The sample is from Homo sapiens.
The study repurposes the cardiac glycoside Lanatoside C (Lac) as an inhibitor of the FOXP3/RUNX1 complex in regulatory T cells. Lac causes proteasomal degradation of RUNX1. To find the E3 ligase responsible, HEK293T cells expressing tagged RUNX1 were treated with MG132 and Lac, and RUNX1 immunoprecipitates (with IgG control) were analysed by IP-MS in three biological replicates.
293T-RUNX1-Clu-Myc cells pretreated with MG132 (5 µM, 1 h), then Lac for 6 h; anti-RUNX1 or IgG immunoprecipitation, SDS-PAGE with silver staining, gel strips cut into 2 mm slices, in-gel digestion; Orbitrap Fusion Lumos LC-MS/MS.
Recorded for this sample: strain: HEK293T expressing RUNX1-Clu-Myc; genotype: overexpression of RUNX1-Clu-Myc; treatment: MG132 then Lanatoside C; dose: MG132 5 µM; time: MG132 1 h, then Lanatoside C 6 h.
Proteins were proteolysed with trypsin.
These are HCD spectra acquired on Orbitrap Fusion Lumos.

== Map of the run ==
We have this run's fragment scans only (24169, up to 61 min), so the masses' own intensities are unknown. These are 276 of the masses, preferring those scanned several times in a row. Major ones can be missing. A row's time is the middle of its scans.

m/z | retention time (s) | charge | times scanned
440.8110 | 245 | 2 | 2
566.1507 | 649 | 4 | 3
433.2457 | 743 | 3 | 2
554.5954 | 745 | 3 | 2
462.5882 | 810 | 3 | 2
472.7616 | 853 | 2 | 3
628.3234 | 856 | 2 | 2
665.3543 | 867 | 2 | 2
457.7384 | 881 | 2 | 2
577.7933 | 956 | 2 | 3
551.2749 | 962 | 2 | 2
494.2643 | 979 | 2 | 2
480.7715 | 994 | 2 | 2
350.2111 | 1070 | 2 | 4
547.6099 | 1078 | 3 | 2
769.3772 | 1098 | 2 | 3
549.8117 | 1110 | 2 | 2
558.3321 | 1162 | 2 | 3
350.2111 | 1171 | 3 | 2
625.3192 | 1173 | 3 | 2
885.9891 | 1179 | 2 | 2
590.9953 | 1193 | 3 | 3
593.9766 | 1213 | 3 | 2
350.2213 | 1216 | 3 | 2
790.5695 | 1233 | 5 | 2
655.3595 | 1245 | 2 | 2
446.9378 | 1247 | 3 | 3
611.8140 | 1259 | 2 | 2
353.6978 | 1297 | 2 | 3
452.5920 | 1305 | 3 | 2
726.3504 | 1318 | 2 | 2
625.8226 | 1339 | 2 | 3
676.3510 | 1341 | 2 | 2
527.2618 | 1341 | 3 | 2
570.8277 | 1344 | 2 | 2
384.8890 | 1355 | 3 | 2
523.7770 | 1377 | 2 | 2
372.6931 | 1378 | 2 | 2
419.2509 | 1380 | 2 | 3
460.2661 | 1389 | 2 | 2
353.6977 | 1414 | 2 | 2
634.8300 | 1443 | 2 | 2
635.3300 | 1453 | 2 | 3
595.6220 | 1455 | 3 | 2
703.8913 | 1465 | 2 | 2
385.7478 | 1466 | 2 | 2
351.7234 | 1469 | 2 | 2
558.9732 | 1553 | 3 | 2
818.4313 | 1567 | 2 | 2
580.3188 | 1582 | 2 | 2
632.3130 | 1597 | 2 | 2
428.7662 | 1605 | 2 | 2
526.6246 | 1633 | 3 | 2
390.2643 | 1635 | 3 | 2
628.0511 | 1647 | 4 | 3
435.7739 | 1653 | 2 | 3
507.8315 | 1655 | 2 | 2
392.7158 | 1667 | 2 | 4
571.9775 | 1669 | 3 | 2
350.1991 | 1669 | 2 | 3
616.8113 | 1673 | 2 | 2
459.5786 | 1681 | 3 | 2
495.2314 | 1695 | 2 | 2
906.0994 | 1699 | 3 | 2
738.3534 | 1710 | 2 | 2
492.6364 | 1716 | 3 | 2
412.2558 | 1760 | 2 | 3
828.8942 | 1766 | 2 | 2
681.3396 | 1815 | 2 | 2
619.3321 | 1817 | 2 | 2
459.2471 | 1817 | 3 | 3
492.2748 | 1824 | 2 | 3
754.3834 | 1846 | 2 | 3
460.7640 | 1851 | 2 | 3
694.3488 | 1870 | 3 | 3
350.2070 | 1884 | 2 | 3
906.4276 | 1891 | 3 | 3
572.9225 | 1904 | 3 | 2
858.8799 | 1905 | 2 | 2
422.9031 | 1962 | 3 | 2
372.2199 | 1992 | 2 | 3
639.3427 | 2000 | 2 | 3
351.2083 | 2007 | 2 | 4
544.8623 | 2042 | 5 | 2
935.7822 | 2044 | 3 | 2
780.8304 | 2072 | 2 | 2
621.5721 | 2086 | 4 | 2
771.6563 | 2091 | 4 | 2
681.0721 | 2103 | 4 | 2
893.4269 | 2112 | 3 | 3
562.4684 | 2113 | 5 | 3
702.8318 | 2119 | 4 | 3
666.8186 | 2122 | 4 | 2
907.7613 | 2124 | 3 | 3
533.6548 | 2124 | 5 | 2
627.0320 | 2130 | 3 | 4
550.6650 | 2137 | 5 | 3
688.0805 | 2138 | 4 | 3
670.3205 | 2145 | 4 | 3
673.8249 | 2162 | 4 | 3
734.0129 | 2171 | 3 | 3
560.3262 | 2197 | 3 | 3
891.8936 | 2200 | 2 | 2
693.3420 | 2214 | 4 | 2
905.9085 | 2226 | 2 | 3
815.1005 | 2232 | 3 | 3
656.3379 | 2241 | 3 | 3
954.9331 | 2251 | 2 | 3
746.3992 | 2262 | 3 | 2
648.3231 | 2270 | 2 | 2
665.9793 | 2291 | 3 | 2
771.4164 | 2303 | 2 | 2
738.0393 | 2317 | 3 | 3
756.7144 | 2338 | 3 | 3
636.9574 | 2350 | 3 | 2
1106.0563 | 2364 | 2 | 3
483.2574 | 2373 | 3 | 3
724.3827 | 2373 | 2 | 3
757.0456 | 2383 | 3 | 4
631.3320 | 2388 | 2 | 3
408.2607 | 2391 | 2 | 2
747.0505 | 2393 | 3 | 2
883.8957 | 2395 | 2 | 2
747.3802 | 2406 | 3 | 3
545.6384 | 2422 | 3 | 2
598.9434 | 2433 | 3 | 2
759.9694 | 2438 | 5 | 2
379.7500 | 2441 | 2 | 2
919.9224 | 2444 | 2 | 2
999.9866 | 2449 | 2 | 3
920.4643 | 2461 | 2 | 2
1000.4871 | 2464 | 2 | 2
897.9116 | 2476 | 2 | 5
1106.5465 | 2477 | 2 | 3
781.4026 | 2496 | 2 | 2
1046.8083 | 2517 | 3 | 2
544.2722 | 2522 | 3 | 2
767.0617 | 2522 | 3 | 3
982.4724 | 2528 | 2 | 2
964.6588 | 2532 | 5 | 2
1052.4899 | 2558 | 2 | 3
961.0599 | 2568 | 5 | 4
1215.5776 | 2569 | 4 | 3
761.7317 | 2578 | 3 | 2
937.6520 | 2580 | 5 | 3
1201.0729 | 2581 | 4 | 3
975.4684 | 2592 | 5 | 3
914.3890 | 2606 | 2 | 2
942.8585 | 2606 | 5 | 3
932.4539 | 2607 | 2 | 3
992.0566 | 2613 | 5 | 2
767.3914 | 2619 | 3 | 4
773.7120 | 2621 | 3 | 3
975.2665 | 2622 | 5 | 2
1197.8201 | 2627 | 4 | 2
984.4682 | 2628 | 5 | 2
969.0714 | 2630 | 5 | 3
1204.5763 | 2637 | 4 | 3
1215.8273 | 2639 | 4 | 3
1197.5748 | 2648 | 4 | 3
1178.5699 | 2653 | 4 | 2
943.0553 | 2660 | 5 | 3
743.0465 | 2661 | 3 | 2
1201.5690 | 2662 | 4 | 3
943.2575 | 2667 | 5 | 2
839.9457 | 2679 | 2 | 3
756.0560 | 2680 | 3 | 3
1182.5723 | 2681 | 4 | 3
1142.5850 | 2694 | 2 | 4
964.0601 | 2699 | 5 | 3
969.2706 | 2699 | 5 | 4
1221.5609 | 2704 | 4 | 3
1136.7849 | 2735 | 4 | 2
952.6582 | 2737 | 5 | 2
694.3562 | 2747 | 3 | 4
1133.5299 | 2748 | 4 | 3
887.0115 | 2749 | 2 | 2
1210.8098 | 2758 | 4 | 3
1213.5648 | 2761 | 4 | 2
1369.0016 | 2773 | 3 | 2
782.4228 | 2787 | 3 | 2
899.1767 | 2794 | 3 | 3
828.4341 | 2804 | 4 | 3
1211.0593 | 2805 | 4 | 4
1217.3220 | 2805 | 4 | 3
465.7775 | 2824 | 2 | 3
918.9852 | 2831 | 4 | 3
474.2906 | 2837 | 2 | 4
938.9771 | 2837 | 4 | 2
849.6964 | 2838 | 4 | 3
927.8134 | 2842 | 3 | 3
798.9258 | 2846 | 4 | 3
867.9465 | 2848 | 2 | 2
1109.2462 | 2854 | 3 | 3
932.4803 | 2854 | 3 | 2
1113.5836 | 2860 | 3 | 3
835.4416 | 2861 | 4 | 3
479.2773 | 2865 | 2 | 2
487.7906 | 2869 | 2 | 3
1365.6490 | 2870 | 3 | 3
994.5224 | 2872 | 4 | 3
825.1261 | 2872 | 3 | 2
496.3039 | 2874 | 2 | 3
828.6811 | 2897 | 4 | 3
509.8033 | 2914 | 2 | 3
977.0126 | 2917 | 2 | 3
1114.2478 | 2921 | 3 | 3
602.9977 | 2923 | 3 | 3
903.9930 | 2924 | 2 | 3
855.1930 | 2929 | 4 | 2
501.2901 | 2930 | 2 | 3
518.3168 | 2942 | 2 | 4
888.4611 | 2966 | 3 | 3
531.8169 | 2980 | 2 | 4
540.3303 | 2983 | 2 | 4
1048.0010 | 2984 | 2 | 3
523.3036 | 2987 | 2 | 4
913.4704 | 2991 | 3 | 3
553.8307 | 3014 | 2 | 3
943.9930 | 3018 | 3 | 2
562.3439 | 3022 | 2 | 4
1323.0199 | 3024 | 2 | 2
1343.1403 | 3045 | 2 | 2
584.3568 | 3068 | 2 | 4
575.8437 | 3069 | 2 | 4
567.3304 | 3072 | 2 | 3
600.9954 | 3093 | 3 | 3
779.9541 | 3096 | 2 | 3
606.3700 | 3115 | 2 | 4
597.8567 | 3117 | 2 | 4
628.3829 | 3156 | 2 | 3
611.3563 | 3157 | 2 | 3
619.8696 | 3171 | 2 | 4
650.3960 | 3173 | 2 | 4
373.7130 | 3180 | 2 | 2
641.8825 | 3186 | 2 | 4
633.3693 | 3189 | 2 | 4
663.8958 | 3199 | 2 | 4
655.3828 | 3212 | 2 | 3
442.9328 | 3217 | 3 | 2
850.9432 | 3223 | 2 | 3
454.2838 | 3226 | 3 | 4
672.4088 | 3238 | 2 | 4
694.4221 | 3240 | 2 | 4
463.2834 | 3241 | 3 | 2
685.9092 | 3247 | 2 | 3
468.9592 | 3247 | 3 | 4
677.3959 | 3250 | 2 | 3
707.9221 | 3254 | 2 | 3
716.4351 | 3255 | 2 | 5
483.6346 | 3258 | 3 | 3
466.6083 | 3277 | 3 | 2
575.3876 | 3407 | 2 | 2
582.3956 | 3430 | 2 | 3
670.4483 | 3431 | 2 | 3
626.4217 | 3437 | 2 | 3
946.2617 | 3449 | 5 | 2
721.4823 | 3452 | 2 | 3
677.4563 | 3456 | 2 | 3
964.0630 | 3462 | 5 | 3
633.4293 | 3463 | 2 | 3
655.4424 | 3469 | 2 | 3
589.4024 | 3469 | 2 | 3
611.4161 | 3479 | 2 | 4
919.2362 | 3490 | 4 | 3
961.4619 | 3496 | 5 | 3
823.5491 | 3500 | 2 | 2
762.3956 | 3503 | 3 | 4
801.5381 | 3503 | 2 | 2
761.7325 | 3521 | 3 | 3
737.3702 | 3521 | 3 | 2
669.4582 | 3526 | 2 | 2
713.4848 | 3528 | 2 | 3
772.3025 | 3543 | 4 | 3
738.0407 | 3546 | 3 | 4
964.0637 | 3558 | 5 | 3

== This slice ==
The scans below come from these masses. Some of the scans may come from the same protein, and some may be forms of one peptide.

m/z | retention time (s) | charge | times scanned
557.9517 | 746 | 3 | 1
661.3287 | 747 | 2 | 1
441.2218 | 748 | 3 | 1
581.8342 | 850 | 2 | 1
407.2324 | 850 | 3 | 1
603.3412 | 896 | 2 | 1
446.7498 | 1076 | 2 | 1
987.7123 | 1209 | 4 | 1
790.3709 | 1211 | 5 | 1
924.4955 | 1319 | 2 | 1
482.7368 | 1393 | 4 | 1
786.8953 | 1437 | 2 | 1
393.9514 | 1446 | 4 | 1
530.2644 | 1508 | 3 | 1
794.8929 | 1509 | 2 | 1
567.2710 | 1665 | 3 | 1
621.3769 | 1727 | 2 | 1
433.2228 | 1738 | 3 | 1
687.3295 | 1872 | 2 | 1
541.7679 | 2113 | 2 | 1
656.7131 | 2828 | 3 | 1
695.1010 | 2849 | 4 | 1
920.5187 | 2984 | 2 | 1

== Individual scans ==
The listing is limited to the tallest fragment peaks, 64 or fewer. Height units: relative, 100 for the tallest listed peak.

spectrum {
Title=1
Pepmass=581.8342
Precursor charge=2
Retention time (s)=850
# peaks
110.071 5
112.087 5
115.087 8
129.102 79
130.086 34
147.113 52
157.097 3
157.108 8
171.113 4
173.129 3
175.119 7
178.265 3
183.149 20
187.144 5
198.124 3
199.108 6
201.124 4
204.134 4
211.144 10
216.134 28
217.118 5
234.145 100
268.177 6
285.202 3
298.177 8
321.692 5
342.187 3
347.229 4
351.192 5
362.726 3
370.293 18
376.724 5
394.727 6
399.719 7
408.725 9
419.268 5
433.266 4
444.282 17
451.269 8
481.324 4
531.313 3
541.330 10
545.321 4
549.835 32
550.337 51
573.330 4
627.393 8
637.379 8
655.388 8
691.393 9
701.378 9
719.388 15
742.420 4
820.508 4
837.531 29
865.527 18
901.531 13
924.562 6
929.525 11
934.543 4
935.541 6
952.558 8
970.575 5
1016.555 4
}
Match: RKIM(ox)SSPLSK
P(correct): 99%
Source protein: Large ribosomal subunit protein uL24 (RPL26, P61254) (or a close relative)
Peak identities: R-NH3 immonium = 112.087, y1-H2O = 129.102, y1-NH3 = 130.086, y1 = 147.113, int LS-CO = 173.129, int PL-CO = 183.149, int LS = 201.124, int PL = 211.144, y2-H2O = 216.134, y2-NH3 = 217.118, y2 = 234.145, b2-NH3 = 268.177, b2 = 285.202, int SPL = 298.177, y3 = 347.229, b6-H2O^2 = 351.192, a3 = 370.293, b7-H2O^2 = 399.719, b7^2 = 408.725, y4 = 444.282, b4-CH4SO = 481.324, y5 = 531.313, b4 = 545.321, parent-CH4SO^2 = 549.835, b6-CH4SO = 655.388, a6 = 691.393, b6-H2O = 701.378, b6 = 719.388, b8-CH4SO = 865.527, a8 = 901.531, b8 = 929.525, b9-CH4SO = 952.558, b9 = 1016.555

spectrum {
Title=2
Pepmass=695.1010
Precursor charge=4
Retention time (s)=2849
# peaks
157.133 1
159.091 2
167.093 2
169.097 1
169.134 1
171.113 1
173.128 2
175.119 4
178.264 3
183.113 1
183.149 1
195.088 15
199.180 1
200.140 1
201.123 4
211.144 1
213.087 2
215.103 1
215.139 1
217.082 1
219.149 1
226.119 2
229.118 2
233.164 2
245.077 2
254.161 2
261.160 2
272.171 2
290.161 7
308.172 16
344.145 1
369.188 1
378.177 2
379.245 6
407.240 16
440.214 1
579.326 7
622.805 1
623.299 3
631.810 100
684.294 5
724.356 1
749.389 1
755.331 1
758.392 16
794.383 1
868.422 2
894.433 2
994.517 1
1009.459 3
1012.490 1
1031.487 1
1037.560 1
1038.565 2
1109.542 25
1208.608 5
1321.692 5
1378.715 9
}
Match: HGLVPFAFVRFEDPRDAEDAIYGR
P(correct): 90%
Source protein: Serine/arginine-rich splicing factor 9 (SRSF9, Q13242)
Peak identities: a2 = 167.093, int GL = 171.113, y1 = 175.119, b2 = 195.088, int DP = 213.087, int ED-CO = 217.082, int ED = 245.077, int PR = 254.161, b3 = 308.172, int DPR = 369.188, y3-NH3 = 378.177, a4 = 379.245, b4 = 407.240, y5 = 579.326, y11-H2O^2 = 622.805, y11-NH3^2 = 623.299, y11^2 = 631.810, int PRDAED = 684.294, b13-H2O^2 = 749.389, b13^2 = 758.392, b23^3 = 868.422, y8 = 894.433, y9 = 1009.459

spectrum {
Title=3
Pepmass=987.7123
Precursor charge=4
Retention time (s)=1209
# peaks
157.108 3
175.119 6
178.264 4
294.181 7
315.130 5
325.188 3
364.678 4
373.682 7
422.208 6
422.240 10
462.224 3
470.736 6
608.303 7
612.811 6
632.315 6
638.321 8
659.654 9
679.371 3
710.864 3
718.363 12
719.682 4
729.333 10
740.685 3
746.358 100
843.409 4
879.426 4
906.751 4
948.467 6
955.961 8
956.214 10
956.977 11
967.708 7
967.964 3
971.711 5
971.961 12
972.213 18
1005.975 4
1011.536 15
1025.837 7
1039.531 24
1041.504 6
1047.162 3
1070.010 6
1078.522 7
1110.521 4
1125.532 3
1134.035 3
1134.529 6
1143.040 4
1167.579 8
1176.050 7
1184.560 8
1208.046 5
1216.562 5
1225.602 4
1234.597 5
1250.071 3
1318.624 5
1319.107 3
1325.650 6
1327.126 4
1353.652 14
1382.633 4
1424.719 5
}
Match: RPQYSNPPVQGEVM(ox)EGADNQGAGEQGRPVRQNM(ox)YR
P(correct): 90%
Source protein: Y-box-binding protein 1 (YBX1, P67809)
Peak identities: y1-H2O = 157.108, y1 = 175.119, int PPV = 294.181, int QGE = 315.130, int PVQ = 325.188, b6-H2O^2 = 364.678, b6^2 = 373.682, b7^2 = 422.208, int PPVQ = 422.240, b8-NH3^2 = 462.224, b8^2 = 470.736, int PPVQGE = 608.303, b11^2 = 612.811, b5 = 632.315, y10-NH3^2 = 638.321, y17^3 = 659.654, y11^2 = 710.864, a6 = 718.363, b6-NH3 = 729.333, y20^3 = 740.685, b6 = 746.358, b7 = 843.409, parent-CH4SO^4 = 971.711, parent-CH4SO^4 iso1 = 971.961, parent-CH4SO^4 iso2 = 972.213, a9 = 1011.536, b9 = 1039.531, y20-CH4SO^2 = 1078.522, y20^2 = 1110.521, b10 = 1167.579, a12 = 1325.650, b12 = 1353.652

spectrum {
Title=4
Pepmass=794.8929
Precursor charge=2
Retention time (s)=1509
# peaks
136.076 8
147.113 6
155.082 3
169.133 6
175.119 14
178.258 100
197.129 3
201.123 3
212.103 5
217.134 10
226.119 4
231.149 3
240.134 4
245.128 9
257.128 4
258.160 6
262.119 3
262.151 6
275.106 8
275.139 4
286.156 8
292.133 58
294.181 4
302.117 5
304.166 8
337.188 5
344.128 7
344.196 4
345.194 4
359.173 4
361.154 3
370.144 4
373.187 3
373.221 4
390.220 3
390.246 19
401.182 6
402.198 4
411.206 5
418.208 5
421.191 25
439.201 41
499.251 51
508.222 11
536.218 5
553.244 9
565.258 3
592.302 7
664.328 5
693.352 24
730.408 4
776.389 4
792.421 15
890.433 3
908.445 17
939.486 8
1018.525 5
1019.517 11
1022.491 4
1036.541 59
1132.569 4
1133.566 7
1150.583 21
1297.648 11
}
Match: M(diox)KFNPFVTSDRSK
P(correct): 90%
Source protein: Large ribosomal subunit protein uL24 (RPL26, P61254) (or a close relative)
Peak identities: y1 = 147.113, int VT = 201.123, int NP = 212.103, int PF-CO = 217.134, int PF = 245.128, int FN = 262.119, b2-NH3 = 275.106, b2 = 292.133, int PFV = 344.196, int FNP = 359.173, y3-NH3 = 373.221, y3 = 390.246, a3 = 411.206, b3-H2O = 421.191, b3 = 439.201, b4-NH3 = 536.218, b4 = 553.244, y5 = 592.302, y6 = 693.352, y7 = 792.421, y8 = 939.486, y9-H2O = 1018.525, y9-NH3 = 1019.517, y9 = 1036.541, y10-H2O = 1132.569, y10-NH3 = 1133.566, y10 = 1150.583, y11 = 1297.648

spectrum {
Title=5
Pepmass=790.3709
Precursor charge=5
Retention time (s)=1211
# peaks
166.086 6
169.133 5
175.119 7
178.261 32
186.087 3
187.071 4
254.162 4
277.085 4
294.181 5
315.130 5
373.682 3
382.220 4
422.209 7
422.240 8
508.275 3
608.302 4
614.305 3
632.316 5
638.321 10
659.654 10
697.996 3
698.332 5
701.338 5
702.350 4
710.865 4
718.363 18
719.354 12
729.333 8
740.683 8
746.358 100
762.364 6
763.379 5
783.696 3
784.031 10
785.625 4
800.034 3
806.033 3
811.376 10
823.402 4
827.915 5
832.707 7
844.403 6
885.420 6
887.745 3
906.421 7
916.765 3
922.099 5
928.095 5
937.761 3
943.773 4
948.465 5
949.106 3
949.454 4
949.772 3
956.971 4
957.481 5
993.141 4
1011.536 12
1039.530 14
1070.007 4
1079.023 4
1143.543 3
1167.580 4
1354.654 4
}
The same neutral mass as scan 3, at another charge and at about the same time. The peaks in common include that scan's b6^2, b7^2, b9, b10, y1, y11^2, y17^3 and y20^3.
Match: RPQYSNPPVQGEVM(ox)EGADNQGAGEQGRPVRQNM(ox)YR
P(correct): 90%
Source protein: Y-box-binding protein 1 (YBX1, P67809)
Peak identities: y1 = 175.119, int QG = 186.087, int GE = 187.071, b2 = 254.162, int M(ox)E = 277.085, int PPV = 294.181, int QGE = 315.130, b6^2 = 373.682, b3 = 382.220, b7^2 = 422.209, int PPVQ = 422.240, int PPVQGE = 608.302, b5-H2O = 614.305, b5 = 632.316, y10-NH3^2 = 638.321, y17^3 = 659.654, y18^3 = 697.996, y18^3 iso1 = 698.332, y11-NH3^2 = 702.350, y11^2 = 710.865, a6 = 718.363, b6-NH3 = 729.333, y20^3 = 740.683, b6 = 746.358, y21^3 = 783.696, y22^3 = 832.707, a9 = 1011.536, b9 = 1039.530, b10 = 1167.580

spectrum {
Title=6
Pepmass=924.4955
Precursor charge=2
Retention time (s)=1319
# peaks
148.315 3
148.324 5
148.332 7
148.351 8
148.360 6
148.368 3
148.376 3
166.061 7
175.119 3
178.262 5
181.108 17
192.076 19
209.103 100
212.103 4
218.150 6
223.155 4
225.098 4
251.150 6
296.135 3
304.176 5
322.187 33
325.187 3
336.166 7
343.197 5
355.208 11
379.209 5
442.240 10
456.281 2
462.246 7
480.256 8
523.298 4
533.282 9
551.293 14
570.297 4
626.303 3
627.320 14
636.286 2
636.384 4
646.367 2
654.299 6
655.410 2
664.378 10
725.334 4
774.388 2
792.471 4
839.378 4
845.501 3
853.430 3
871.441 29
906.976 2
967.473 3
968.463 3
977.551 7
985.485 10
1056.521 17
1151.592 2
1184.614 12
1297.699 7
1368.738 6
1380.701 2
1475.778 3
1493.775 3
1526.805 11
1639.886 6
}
Match: AHLGTALKANPFGGASHAK
P(correct): 99%
Source protein: Small ribosomal subunit protein uS12 (RPS23, P62266)
Peak identities: a2 = 181.108, b2 = 209.103, int NP = 212.103, y2 = 218.150, int HL-CO = 223.155, int SH = 225.098, int HL = 251.150, int ASH = 296.135, b3-H2O = 304.176, b3 = 322.187, int LGTA = 343.197, y3 = 355.208, b4 = 379.209, y4 = 442.240, b5-H2O = 462.246, b5 = 480.256, a6 = 523.298, b6-H2O = 533.282, b6 = 551.293, y6 = 570.297, y7 = 627.320, a7 = 636.384, b7-H2O = 646.367, b7 = 664.378, y8 = 774.388, b8 = 792.471, b9-H2O = 845.501, y9-H2O = 853.430, y9 = 871.441, y10-H2O = 967.473, y10-NH3 = 968.463, b10 = 977.551, y10 = 985.485, y11 = 1056.521, y12 = 1184.614, y13 = 1297.699, y14 = 1368.738, b16-H2O = 1475.778, b16 = 1493.775, y16 = 1526.805, y17 = 1639.886

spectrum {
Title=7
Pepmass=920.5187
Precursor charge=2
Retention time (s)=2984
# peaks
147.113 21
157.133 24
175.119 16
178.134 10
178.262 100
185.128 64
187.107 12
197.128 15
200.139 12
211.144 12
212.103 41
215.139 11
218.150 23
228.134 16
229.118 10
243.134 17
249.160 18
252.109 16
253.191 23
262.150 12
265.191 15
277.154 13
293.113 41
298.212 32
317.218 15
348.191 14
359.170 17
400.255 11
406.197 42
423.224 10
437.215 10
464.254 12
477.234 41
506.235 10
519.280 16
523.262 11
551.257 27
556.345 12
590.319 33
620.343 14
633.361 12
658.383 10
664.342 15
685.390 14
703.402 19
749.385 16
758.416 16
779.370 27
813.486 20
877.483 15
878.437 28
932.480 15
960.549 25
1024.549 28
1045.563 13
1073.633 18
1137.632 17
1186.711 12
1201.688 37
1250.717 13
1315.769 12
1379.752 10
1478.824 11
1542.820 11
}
Match: IAIYELLFKEGVM(ox)VAK
P(correct): 99%
Source protein: Small ribosomal subunit protein eS10 (RPS10, P46783)
Peak identities: y1 = 147.113, a2 = 157.133, b2 = 185.128, y2-H2O = 200.139, y2 = 218.150, b3 = 298.212, y3 = 317.218, int AIY = 348.191, y4-CH4SO = 400.255, int IYE = 406.197, y4 = 464.254, int AIYE = 477.234, int IYEL = 519.280, y6-CH4SO = 556.345, b5 = 590.319, y6 = 620.343, b6-H2O = 685.390, b6 = 703.402, y7 = 749.385, y8-CH4SO = 813.486, y8 = 877.483, y9-CH4SO = 960.549, y9 = 1024.549, b9-H2O = 1073.633, y10 = 1137.632, y11-CH4SO = 1186.711, y11 = 1250.717, y12-CH4SO = 1315.769, y12 = 1379.752, y13-CH4SO = 1478.824, y13 = 1542.820

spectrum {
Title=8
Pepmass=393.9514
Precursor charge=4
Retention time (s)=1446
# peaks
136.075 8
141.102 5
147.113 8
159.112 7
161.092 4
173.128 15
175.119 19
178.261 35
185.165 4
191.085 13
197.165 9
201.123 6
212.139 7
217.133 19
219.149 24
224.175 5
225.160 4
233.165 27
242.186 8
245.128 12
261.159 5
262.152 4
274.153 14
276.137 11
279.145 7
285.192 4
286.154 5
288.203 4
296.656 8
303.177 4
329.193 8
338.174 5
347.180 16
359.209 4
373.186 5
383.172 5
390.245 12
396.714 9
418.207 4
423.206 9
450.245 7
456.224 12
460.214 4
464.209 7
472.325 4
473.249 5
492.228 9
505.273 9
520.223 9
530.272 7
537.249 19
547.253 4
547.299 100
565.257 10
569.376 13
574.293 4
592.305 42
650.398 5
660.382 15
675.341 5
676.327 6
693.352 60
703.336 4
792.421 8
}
Relative to scan 4, this peptide measures about 15.99 Da lighter. The peaks in common include that scan's y1, y3, y5, y6 and y7. Shifted by that mass: that scan's b2 to 276.137, b3 to 423.206, b4 to 537.249.
Match: M(ox)KFNPFVTSDRSK
P(correct): 99%
Source protein: Large ribosomal subunit protein uL24 (RPL26, P61254) (or a close relative)
Peak identities: y1 = 147.113, b2-CH4SO = 212.139, b2 = 276.137, y5^2 = 296.656, y6-H2O^2 = 338.174, y6^2 = 347.180, b3-CH4SO = 359.209, y3 = 390.245, y7^2 = 396.714, b3 = 423.206, int TSDR = 460.214, b4-CH4SO = 473.249, y4 = 505.273, b4-NH3 = 520.223, b4 = 537.249, y5-H2O = 574.293, y5 = 592.305, y6-H2O = 675.341, y6-NH3 = 676.327, y6 = 693.352, y7 = 792.421

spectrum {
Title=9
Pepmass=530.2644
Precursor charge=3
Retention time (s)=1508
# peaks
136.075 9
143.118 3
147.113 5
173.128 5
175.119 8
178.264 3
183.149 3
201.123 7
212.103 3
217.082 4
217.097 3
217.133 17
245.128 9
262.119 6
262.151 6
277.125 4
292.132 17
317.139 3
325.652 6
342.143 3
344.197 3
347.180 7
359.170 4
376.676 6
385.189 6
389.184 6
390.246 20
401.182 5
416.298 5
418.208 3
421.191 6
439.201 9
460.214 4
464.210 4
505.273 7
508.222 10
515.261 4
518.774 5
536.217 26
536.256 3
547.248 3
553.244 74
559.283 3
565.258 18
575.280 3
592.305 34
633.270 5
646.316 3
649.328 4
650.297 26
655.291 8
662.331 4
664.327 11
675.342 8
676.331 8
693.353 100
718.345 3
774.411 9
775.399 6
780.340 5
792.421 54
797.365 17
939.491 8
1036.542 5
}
The same neutral mass as scan 4, in a different charge state and at about the same time. The peaks in common include that scan's b4, y1, y3, y5, y6, y7, y8 and y9.
Match: M(diox)KFNPFVTSDRSK
P(correct): 90%
Source protein: Large ribosomal subunit protein uL24 (RPL26, P61254) (or a close relative)
Peak identities: y1 = 147.113, int VT-CO = 173.128, int VT = 201.123, int NP = 212.103, int PF-CO = 217.133, int PF = 245.128, int FN = 262.119, b4^2 = 277.125, b2 = 292.132, b5-NH3^2 = 317.139, b5^2 = 325.652, int PFV = 344.197, y6^2 = 347.180, int FNP = 359.170, y3 = 390.246, b3-H2O = 421.191, b3 = 439.201, int TSDR = 460.214, y4 = 505.273, y9^2 = 518.774, b4-NH3 = 536.217, b4 = 553.244, y5-NH3 = 575.280, y5 = 592.305, b5-NH3 = 633.270, y11^2 = 649.328, b5 = 650.297, y6-H2O = 675.342, y6-NH3 = 676.331, y6 = 693.353, y7-H2O = 774.411, y7-NH3 = 775.399, b6-NH3 = 780.340, y7 = 792.421, b6 = 797.365, y8 = 939.491, y9 = 1036.542

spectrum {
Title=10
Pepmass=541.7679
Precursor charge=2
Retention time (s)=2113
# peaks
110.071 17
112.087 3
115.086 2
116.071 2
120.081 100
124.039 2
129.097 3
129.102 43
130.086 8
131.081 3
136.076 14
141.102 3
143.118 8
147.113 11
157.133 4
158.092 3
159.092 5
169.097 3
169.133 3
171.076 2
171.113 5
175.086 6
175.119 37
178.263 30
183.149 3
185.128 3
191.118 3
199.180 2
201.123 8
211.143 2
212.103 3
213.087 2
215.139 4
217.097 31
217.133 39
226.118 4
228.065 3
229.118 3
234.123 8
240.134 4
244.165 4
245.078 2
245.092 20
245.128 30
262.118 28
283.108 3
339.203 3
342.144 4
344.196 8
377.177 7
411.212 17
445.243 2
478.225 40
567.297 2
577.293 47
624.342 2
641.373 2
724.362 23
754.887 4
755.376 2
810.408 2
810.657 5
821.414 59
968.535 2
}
Match: FNPFVTSDR
P(correct): 99%
Source protein: Large ribosomal subunit protein uL24 (RPL26, P61254) (or a close relative)
Peak identities: R-NH3 immonium = 112.087, F immonium = 120.081, y1-NH3 = 158.092, y1 = 175.119, int VT = 201.123, int NP = 212.103, int PF-CO = 217.133, a2 = 234.123, b2-NH3 = 245.092, int PF = 245.128, b2 = 262.118, b3-NH3 = 342.144, int PFV = 344.196, y3 = 377.177, y7^2 = 411.212, int PFVT = 445.243, y4 = 478.225, y5 = 577.293, y6 = 724.362, y7 = 821.414

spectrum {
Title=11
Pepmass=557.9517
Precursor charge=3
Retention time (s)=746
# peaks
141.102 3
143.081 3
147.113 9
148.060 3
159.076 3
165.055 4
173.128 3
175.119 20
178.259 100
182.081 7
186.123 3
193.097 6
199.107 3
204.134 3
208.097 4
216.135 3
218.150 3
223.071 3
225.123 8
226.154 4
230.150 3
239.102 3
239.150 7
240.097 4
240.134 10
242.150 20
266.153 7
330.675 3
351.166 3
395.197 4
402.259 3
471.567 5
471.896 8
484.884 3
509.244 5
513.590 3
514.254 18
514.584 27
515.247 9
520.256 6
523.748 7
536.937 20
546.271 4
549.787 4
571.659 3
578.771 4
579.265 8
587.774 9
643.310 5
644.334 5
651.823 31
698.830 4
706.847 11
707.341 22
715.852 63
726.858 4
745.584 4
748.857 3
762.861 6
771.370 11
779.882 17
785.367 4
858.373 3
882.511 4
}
Match: IQQKQQEEEERAR
P(correct): 99%
Source protein: Zinc finger CCCH domain-containing protein 4 (ZC3H4, Q9UPT8)
Peak identities: y1 = 175.119, b2-NH3 = 225.123, b2 = 242.150, y4^2 = 266.153, y5^2 = 330.675, y6^2 = 395.197, y3 = 402.259, y12^3 = 520.256, y8^2 = 523.748, y9-H2O^2 = 578.771, y9-NH3^2 = 579.265, y9^2 = 587.774, y5-NH3 = 643.310, y10^2 = 651.823, y11-H2O^2 = 706.847, y11-NH3^2 = 707.341, y11^2 = 715.852, y6-H2O = 771.370, y12^2 = 779.882

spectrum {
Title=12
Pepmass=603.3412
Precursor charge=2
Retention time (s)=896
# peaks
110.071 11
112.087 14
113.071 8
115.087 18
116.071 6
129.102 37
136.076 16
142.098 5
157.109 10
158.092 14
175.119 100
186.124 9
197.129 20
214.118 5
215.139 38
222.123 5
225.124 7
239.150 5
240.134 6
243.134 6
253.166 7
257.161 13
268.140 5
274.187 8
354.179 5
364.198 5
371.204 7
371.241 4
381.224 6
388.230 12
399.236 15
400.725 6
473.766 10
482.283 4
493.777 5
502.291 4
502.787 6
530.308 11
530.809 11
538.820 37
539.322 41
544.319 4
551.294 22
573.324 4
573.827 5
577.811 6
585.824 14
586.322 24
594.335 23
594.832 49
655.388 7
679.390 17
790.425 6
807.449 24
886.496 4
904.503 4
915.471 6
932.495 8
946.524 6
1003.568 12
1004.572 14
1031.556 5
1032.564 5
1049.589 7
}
Match: ELRQKYNVR
P(correct): 99%
Source protein: Large ribosomal subunit protein uL24 (RPL26, P61254) (or a close relative)
Peak identities: R-NH3 immonium = 112.087, Y immonium = 136.076, y1-H2O = 157.109, y1-NH3 = 158.092, y1 = 175.119, int NV-CO = 186.124, int NV = 214.118, a2 = 215.139, b2-H2O = 225.124, b2 = 243.134, y2-NH3 = 257.161, y2 = 274.187, y3-NH3 = 371.204, a3 = 371.241, b3-H2O = 381.224, y3 = 388.230, b3 = 399.236, b6-H2O^2 = 400.725, y7-NH3^2 = 473.766, y7^2 = 482.283, y8-NH3^2 = 530.308, y8-NH3^2 iso1 = 530.809, y8^2 = 538.820, y8^2 iso1 = 539.322, y4 = 551.294, parent-H2O^2 = 594.335, parent-NH3^2 = 594.832, b5 = 655.388, y5 = 679.390, y6-NH3 = 790.425, y6 = 807.449, a7 = 904.503, b7-NH3 = 915.471, b7 = 932.495, y7-NH3 = 946.524, a8 = 1003.568, a8 iso1 = 1004.572, b8 = 1031.556, b8 iso1 = 1032.564

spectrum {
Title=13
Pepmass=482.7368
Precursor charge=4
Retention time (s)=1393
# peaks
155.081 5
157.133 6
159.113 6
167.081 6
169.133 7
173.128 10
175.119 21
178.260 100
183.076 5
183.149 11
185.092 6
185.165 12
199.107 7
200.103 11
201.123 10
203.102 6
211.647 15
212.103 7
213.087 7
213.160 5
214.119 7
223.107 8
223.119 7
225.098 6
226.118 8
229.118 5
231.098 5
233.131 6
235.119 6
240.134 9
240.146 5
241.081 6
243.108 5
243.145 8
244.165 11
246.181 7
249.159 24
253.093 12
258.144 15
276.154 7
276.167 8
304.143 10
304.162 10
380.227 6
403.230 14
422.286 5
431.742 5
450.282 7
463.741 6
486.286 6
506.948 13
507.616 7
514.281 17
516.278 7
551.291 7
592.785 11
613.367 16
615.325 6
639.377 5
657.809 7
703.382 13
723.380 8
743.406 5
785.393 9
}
Match: M(ox)RPLTEEETRVM(ox)FEK
P(correct): 90%
Source protein: 60S ribosome subunit biogenesis protein NIP7 homolog (NIP7, Q9Y221)
Peak identities: b2-CH4SO = 240.146, y2-H2O = 258.144, y2 = 276.154, b2 = 304.143, y7-CH4SO^2 = 431.742, b4-CH4SO = 450.282, y7^2 = 463.741, a4 = 486.286, b4 = 514.281, y9^2 = 592.785, b5 = 615.325

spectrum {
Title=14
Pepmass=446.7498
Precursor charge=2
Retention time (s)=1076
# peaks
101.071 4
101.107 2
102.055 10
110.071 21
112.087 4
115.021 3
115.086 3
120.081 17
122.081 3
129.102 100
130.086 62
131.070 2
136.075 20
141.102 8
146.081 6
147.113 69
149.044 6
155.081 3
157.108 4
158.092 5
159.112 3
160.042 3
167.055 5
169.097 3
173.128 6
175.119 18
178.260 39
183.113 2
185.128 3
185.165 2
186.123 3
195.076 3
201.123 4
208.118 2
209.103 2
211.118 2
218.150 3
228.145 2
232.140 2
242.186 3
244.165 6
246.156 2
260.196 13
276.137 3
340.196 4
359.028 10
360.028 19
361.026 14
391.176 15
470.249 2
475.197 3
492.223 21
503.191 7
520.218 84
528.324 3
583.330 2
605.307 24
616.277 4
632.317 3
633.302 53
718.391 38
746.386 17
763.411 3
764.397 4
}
Match: unknown

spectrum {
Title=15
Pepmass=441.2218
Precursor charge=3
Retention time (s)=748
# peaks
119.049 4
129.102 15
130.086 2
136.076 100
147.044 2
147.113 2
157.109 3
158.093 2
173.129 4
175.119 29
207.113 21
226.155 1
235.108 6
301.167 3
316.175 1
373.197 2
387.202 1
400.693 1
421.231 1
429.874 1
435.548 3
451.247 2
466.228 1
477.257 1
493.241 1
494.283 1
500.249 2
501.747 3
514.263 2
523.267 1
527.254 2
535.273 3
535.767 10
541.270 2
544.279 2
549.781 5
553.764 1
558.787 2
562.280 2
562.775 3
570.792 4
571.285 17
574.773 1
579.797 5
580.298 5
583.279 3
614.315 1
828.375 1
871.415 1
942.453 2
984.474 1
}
Match: YAADRNHYRR
P(correct): 99%
Source protein: Y-box-binding protein 1 (YBX1, P67809)
Peak identities: Y immonium = 136.076, y1-H2O = 157.109, y1-NH3 = 158.093, y1 = 175.119, a2 = 207.113, b2 = 235.108, y4^2 = 316.175, y5^2 = 373.197, parent-NH3^3 = 435.548, y6^2 = 451.247, y3-NH3 = 477.257, y3 = 494.283, y7-NH3^2 = 500.249, y8-H2O^2 = 535.273, y8-NH3^2 = 535.767, y8^2 = 544.279, y9-H2O^2 = 570.792, y9-NH3^2 = 571.285, y9^2 = 579.797, y9^2 iso1 = 580.298, y4-NH3 = 614.315, b7 = 828.375

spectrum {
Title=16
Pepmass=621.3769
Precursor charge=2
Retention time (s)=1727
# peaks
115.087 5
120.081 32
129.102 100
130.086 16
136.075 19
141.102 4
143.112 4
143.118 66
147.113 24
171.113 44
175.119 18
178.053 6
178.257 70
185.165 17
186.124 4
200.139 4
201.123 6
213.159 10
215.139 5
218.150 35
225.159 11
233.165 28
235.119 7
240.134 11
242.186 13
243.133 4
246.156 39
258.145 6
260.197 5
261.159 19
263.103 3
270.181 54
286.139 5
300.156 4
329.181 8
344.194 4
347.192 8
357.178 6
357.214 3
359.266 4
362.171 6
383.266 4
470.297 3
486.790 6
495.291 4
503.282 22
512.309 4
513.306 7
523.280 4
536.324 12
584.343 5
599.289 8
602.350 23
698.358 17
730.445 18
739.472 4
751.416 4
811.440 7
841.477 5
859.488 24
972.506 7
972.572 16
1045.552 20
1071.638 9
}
Match: GIVLEKVGVEAK
P(correct): 99%
Source protein: Small ribosomal subunit protein uS12 (RPS23, P62266)
Peak identities: y1-H2O = 129.102, y1-NH3 = 130.086, a2 = 143.118, y1 = 147.113, b2 = 171.113, int IV-CO = 185.165, y2-H2O = 200.139, y2-NH3 = 201.123, int IV = 213.159, int LE-CO = 215.139, y2 = 218.150, int EK-H2O = 240.134, a3 = 242.186, int LE = 243.133, int EK = 258.145, b3 = 270.181, int GVE = 286.139, int VEA = 300.156, y3-H2O = 329.181, y3 = 347.192, int GVEA = 357.178, y7-NH3^2 = 357.214, b4 = 383.266, int VLEK = 470.297, y9^2 = 486.790, y5 = 503.282, b5 = 512.309, y10^2 = 536.324, y6-H2O = 584.343, y6 = 602.350, y7 = 730.445, b7 = 739.472, y8-H2O = 841.477, y8 = 859.488, y9 = 972.572, y10 = 1071.638
Another precursor seems to contribute: IFVGTKGIPHLVTHDAR/3 at m/z 621.02, with y1 = 175.119, y2 = 246.156, b2 = 261.159, y5 = 599.289, y6 = 698.358, y7 = 811.440, y9 = 1045.552

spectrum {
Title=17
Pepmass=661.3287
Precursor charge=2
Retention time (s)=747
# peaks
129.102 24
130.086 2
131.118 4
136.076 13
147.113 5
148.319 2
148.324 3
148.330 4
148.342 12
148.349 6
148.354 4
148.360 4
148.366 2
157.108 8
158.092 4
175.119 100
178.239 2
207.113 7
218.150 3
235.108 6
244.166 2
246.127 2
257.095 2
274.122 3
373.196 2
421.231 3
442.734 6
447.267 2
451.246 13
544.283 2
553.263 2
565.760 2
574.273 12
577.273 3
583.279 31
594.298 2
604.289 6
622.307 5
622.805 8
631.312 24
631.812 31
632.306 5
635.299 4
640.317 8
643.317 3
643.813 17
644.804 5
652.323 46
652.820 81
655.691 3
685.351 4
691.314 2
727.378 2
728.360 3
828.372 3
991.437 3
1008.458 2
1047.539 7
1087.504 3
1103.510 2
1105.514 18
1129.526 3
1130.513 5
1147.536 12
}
Same neutral mass as scan 15, in a different charge state and at about the same time. Recurring here: scan 15's b2, b7, y1, y5^2, y6^2 and y8^2.
Match: YAADRNHYRR
P(correct): 99%
Source protein: Y-box-binding protein 1 (YBX1, P67809)
Peak identities: Y immonium = 136.076, y1-H2O = 157.108, y1-NH3 = 158.092, y1 = 175.119, a2 = 207.113, b2 = 235.108, y5^2 = 373.196, y6-NH3^2 = 442.734, y6^2 = 451.246, y8^2 = 544.283, b9-NH3^2 = 565.760, b9^2 = 574.273, b5 = 577.273, parent-H2O^2 = 652.323, parent-NH3^2 = 652.820, b6 = 691.314, y5-NH3 = 728.360, b7 = 828.372, b8 = 991.437, b9-H2O = 1129.526, b9-NH3 = 1130.513, b9 = 1147.536

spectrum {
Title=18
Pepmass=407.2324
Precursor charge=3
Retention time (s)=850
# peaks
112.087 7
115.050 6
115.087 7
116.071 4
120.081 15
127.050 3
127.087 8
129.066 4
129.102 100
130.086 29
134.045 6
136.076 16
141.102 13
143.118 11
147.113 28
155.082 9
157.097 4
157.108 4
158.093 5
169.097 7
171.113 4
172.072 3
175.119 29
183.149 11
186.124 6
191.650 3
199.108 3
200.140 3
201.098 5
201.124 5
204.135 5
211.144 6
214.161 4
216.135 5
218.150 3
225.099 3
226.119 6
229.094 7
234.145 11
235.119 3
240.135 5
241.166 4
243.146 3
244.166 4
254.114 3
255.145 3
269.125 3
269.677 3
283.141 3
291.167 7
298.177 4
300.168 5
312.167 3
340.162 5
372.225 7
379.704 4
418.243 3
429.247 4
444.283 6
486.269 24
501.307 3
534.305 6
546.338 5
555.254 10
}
Match: RK(cam)IM(ox)SSPLSK
P(correct): 35%
Source protein: Large ribosomal subunit protein uL24 (RPL26, P61254) (or a close relative), if the peptide is right
Peak identities: R-NH3 immonium = 112.087, y1-H2O = 129.102, y1-NH3 = 130.086, y1 = 147.113, y2-H2O = 216.135, y2 = 234.145, b6-H2O^2 = 379.704, y4 = 444.283

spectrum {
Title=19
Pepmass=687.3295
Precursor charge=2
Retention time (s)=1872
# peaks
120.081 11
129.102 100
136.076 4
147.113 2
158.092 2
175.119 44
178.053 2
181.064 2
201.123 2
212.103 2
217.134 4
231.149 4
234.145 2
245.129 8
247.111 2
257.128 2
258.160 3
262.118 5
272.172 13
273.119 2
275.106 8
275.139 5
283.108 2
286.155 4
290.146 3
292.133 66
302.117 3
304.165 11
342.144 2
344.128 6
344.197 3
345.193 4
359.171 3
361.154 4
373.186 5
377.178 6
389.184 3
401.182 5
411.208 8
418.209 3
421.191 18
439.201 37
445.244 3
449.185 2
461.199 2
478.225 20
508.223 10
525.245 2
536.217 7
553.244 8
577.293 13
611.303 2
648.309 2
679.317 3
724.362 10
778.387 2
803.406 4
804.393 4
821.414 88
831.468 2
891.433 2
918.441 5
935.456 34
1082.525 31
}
Relative to scan 4, the neutral mass is about 215.13 Da lighter. Recurring here: that scan's b2, b3 and b4. Shifted by that mass: that scan's y3 to 175.119 (y1 here), y5 to 377.178 (y3 here), y6 to 478.225 (y4 here), y7 to 577.293 (y5 here), y8 to 724.362 (y6 here).
Match: M(diox)KFNPFVTSDR
P(correct): 80%
Source protein: Large ribosomal subunit protein uL24 (RPL26, P61254) (or a close relative), if the peptide is right
Peak identities: F immonium = 120.081, y1-NH3 = 158.092, y1 = 175.119, int VT = 201.123, int NP = 212.103, int PF-CO = 217.134, int PF = 245.129, int FN = 262.118, y2-NH3 = 273.119, b2-NH3 = 275.106, y2 = 290.146, b2 = 292.133, int PFV = 344.197, y3-H2O = 359.171, y3 = 377.178, y7^2 = 411.208, b3-H2O = 421.191, b3 = 439.201, int PFVT = 445.244, y4-NH3 = 461.199, y4 = 478.225, a4 = 525.245, b4-NH3 = 536.217, b4 = 553.244, y5 = 577.293, y6 = 724.362, y7-H2O = 803.406, y7-NH3 = 804.393, y7 = 821.414, y8 = 935.456, y9 = 1082.525

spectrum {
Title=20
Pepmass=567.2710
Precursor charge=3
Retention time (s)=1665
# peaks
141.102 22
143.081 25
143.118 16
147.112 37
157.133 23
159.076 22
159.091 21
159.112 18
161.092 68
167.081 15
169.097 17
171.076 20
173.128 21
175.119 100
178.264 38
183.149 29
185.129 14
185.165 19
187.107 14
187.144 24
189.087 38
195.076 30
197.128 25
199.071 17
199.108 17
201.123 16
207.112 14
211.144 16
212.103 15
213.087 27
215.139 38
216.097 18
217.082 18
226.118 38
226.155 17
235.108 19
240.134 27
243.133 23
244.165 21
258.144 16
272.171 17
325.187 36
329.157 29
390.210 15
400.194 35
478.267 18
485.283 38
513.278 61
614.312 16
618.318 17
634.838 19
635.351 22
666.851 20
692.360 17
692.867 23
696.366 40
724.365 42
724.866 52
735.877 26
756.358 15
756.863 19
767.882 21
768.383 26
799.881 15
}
Match: TSDELRDTM(ox)SLM(ox)IR
P(correct): 30%
Source protein: General transcription factor 3C polypeptide 5 (GTF3C5, Q9Y5Q8), if the peptide is right
Peak identities: a2 = 161.092, b2-H2O = 171.076, y1 = 175.119, b2 = 189.087, y5-NH3 = 618.318, y5 = 635.351, y12-CH4SO^2 = 724.365, y12-CH4SO^2 iso1 = 724.866, y12^2 = 756.358, y12^2 iso1 = 756.863, y13-CH4SO^2 = 767.882, y13-CH4SO^2 iso1 = 768.383, y13^2 = 799.881

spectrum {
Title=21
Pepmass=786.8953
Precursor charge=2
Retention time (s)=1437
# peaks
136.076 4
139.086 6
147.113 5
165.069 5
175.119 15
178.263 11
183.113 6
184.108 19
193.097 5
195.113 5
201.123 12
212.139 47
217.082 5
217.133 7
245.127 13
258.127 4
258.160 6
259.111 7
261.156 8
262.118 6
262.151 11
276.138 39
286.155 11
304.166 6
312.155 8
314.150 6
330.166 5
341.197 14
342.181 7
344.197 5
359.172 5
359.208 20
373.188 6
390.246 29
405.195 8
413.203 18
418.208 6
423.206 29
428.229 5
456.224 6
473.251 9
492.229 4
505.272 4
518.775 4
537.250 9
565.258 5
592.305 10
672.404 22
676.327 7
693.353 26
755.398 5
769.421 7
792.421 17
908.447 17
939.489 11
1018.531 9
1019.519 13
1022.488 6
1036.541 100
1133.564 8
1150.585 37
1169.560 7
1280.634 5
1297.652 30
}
Same neutral mass as scan 8, in a different charge state and at about the same time. Shared peaks include that scan's b3, b4, y1, y3, y4, y5, y6 and y7.
Match: M(ox)KFNPFVTSDRSK
P(correct): 99%
Source protein: Large ribosomal subunit protein uL24 (RPL26, P61254) (or a close relative)
Peak identities: y1 = 147.113, int VT-H2O = 183.113, int VT = 201.123, b2-CH4SO = 212.139, int PF-CO = 217.133, int PF = 245.127, b2-H2O = 258.127, b2-NH3 = 259.111, int FN = 262.118, b2 = 276.138, int PFV = 344.197, int FNP = 359.172, b3-CH4SO = 359.208, y3 = 390.246, b3-H2O = 405.195, b3 = 423.206, b4-CH4SO = 473.251, y4 = 505.272, y9^2 = 518.775, b4 = 537.250, y5 = 592.305, y6-NH3 = 676.327, y6 = 693.353, y7 = 792.421, y8 = 939.489, y9-H2O = 1018.531, y9-NH3 = 1019.519, y9 = 1036.541, y10-NH3 = 1133.564, y10 = 1150.585, y11-NH3 = 1280.634, y11 = 1297.652

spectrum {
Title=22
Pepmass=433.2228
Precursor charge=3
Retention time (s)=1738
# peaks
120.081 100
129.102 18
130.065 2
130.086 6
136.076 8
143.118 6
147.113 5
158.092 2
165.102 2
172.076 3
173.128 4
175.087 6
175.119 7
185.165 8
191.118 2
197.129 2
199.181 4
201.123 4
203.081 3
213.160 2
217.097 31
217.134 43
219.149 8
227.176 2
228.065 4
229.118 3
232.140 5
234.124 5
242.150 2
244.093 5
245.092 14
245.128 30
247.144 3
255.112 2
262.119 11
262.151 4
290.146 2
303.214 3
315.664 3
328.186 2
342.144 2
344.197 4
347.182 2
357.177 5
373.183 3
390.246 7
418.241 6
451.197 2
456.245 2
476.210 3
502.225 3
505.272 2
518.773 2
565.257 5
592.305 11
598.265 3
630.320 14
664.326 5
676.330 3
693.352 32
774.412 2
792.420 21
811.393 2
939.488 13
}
Against scan 10, this peptide measures about 215.13 Da heavier. Recurring here: scan 10's b2. Moved by the same mass: that scan's y1 to 390.246 (y3 here), y3 to 592.305 (y5 here), y4 to 693.352 (y6 here), y5 to 792.420 (y7 here), y6 to 939.488 (y8 here).
Match: FNPFVTSDRSK
P(correct): 99%
Source protein: Large ribosomal subunit protein uL24 (RPL26, P61254) (or a close relative)
Peak identities: F immonium = 120.081, y1-H2O = 129.102, y1-NH3 = 130.086, y1 = 147.113, int VT-CO = 173.128, int VT = 201.123, int PF-CO = 217.134, int FV-CO = 219.149, a2 = 234.124, b2-NH3 = 245.092, int PF = 245.128, int FV = 247.144, b2 = 262.119, b3-NH3 = 342.144, int PFV = 344.197, y6^2 = 347.182, y3 = 390.246, y4 = 505.272, y9^2 = 518.773, y5 = 592.305, y6-NH3 = 676.330, y6 = 693.352, y7-H2O = 774.412, y7 = 792.420, y8 = 939.488

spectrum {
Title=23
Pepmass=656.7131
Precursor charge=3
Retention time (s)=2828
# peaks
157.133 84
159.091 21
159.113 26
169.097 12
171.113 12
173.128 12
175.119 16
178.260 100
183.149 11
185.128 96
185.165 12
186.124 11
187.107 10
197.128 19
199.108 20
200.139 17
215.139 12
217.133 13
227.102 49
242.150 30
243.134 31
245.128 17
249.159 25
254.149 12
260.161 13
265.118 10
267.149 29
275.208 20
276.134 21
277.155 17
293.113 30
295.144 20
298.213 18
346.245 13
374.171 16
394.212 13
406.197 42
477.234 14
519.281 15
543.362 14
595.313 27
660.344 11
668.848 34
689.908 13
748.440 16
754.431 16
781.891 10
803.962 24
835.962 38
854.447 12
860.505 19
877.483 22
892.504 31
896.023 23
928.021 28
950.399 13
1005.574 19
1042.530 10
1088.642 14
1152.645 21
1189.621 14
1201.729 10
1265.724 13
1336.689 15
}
Relative to scan 7, this peptide measures about 128.09 Da heavier. Shared peaks include that scan's b2 and b3. Shifted by that mass: scan 7's y1 to 275.208 (y2 here), y2 to 346.245 (y3 here), y6 to 748.440 (y7 here), y7 to 877.483 (y8 here), y8 to 1005.574 (y9 here).
Match: IAIYELLFKEGVM(ox)VAKK
P(correct): 99%
Source protein: Small ribosomal subunit protein eS10 (RPS10, P46783)
Peak identities: a2 = 157.133, b2 = 185.128, y2 = 275.208, b3 = 298.213, y3 = 346.245, int IYE = 406.197, int AIYE = 477.234, int IYEL = 519.281, y12^2 = 689.908, y7 = 748.440, y13^2 = 754.431, y14-CH4SO^2 = 803.962, y14^2 = 835.962, y15-CH4SO^2 = 860.505, y8 = 877.483, y15^2 = 892.504, y16-CH4SO^2 = 896.023, y16^2 = 928.021, y9 = 1005.574, y10-CH4SO = 1088.642, y10 = 1152.645, y11-CH4SO = 1201.729, y11 = 1265.724

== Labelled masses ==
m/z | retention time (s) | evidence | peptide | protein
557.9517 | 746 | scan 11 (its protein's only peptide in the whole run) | IQQKQQEEEERAR | ZC3H4 (rests on one peptide)
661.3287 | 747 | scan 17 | YAADRNHYRR | YBX1
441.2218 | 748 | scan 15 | YAADRNHYRR | YBX1
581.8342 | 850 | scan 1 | RKIM(ox)SSPLSK | RPL26 (or a close relative)
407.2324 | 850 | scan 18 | RK(cam)IM(ox)SSPLSK (only a guess) | RPL26 (or a close relative), if the peptide is right
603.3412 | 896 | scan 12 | ELRQKYNVR | RPL26 (or a close relative)
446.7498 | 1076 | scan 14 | unknown | -
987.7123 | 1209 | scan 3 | RPQYSNPPVQGEVM(ox)EGADNQGAGEQGRPVRQNM(ox)YR | YBX1
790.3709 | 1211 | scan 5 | RPQYSNPPVQGEVM(ox)EGADNQGAGEQGRPVRQNM(ox)YR | YBX1
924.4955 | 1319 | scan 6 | AHLGTALKANPFGGASHAK | RPS23
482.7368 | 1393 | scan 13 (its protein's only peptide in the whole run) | M(ox)RPLTEEETRVM(ox)FEK | NIP7 (rests on one peptide)
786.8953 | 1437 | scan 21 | M(ox)KFNPFVTSDRSK | RPL26 (or a close relative)
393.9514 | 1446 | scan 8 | M(ox)KFNPFVTSDRSK | RPL26 (or a close relative)
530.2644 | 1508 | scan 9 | M(diox)KFNPFVTSDRSK | RPL26 (or a close relative)
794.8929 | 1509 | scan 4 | M(diox)KFNPFVTSDRSK | RPL26 (or a close relative)
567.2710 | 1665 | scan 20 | TSDELRDTM(ox)SLM(ox)IR (only a guess) | GTF3C5, if the peptide is right
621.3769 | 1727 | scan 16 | GIVLEKVGVEAK | RPS23
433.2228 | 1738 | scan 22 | FNPFVTSDRSK | RPL26 (or a close relative)
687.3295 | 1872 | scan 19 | M(diox)KFNPFVTSDR (uncertain) | RPL26 (or a close relative), if the peptide is right
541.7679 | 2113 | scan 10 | FNPFVTSDR | RPL26 (or a close relative)
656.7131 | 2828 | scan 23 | IAIYELLFKEGVM(ox)VAKK | RPS10
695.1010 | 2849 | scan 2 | HGLVPFAFVRFEDPRDAEDAIYGR | SRSF9
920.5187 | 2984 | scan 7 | IAIYELLFKEGVM(ox)VAK | RPS10

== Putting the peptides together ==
- Scans 1, 4, 8, 9, 10, 12, 21 and 22: 5 peptides of Large ribosomal subunit protein uL24 (RPL26, P61254). These scans cover residues 1-13 and 27-45 of its 145 residues. Each could also come from a close relative. Scans 18 and 19 may belong here too.
- Scans 3, 5, 15 and 17: 2 peptides of Y-box-binding protein 1 (YBX1, P67809). These scans cover residues 138-147 and 205-239 of its 324 residues.
- Scans 6 and 16: 2 peptides of Small ribosomal subunit protein uS12 (RPS23, P62266). These scans cover residues 30-60 of its 143 residues.
- Scans 7 and 23: 2 peptides of Small ribosomal subunit protein eS10 (RPS10, P46783). These scans cover residues 9-25 of its 165 residues.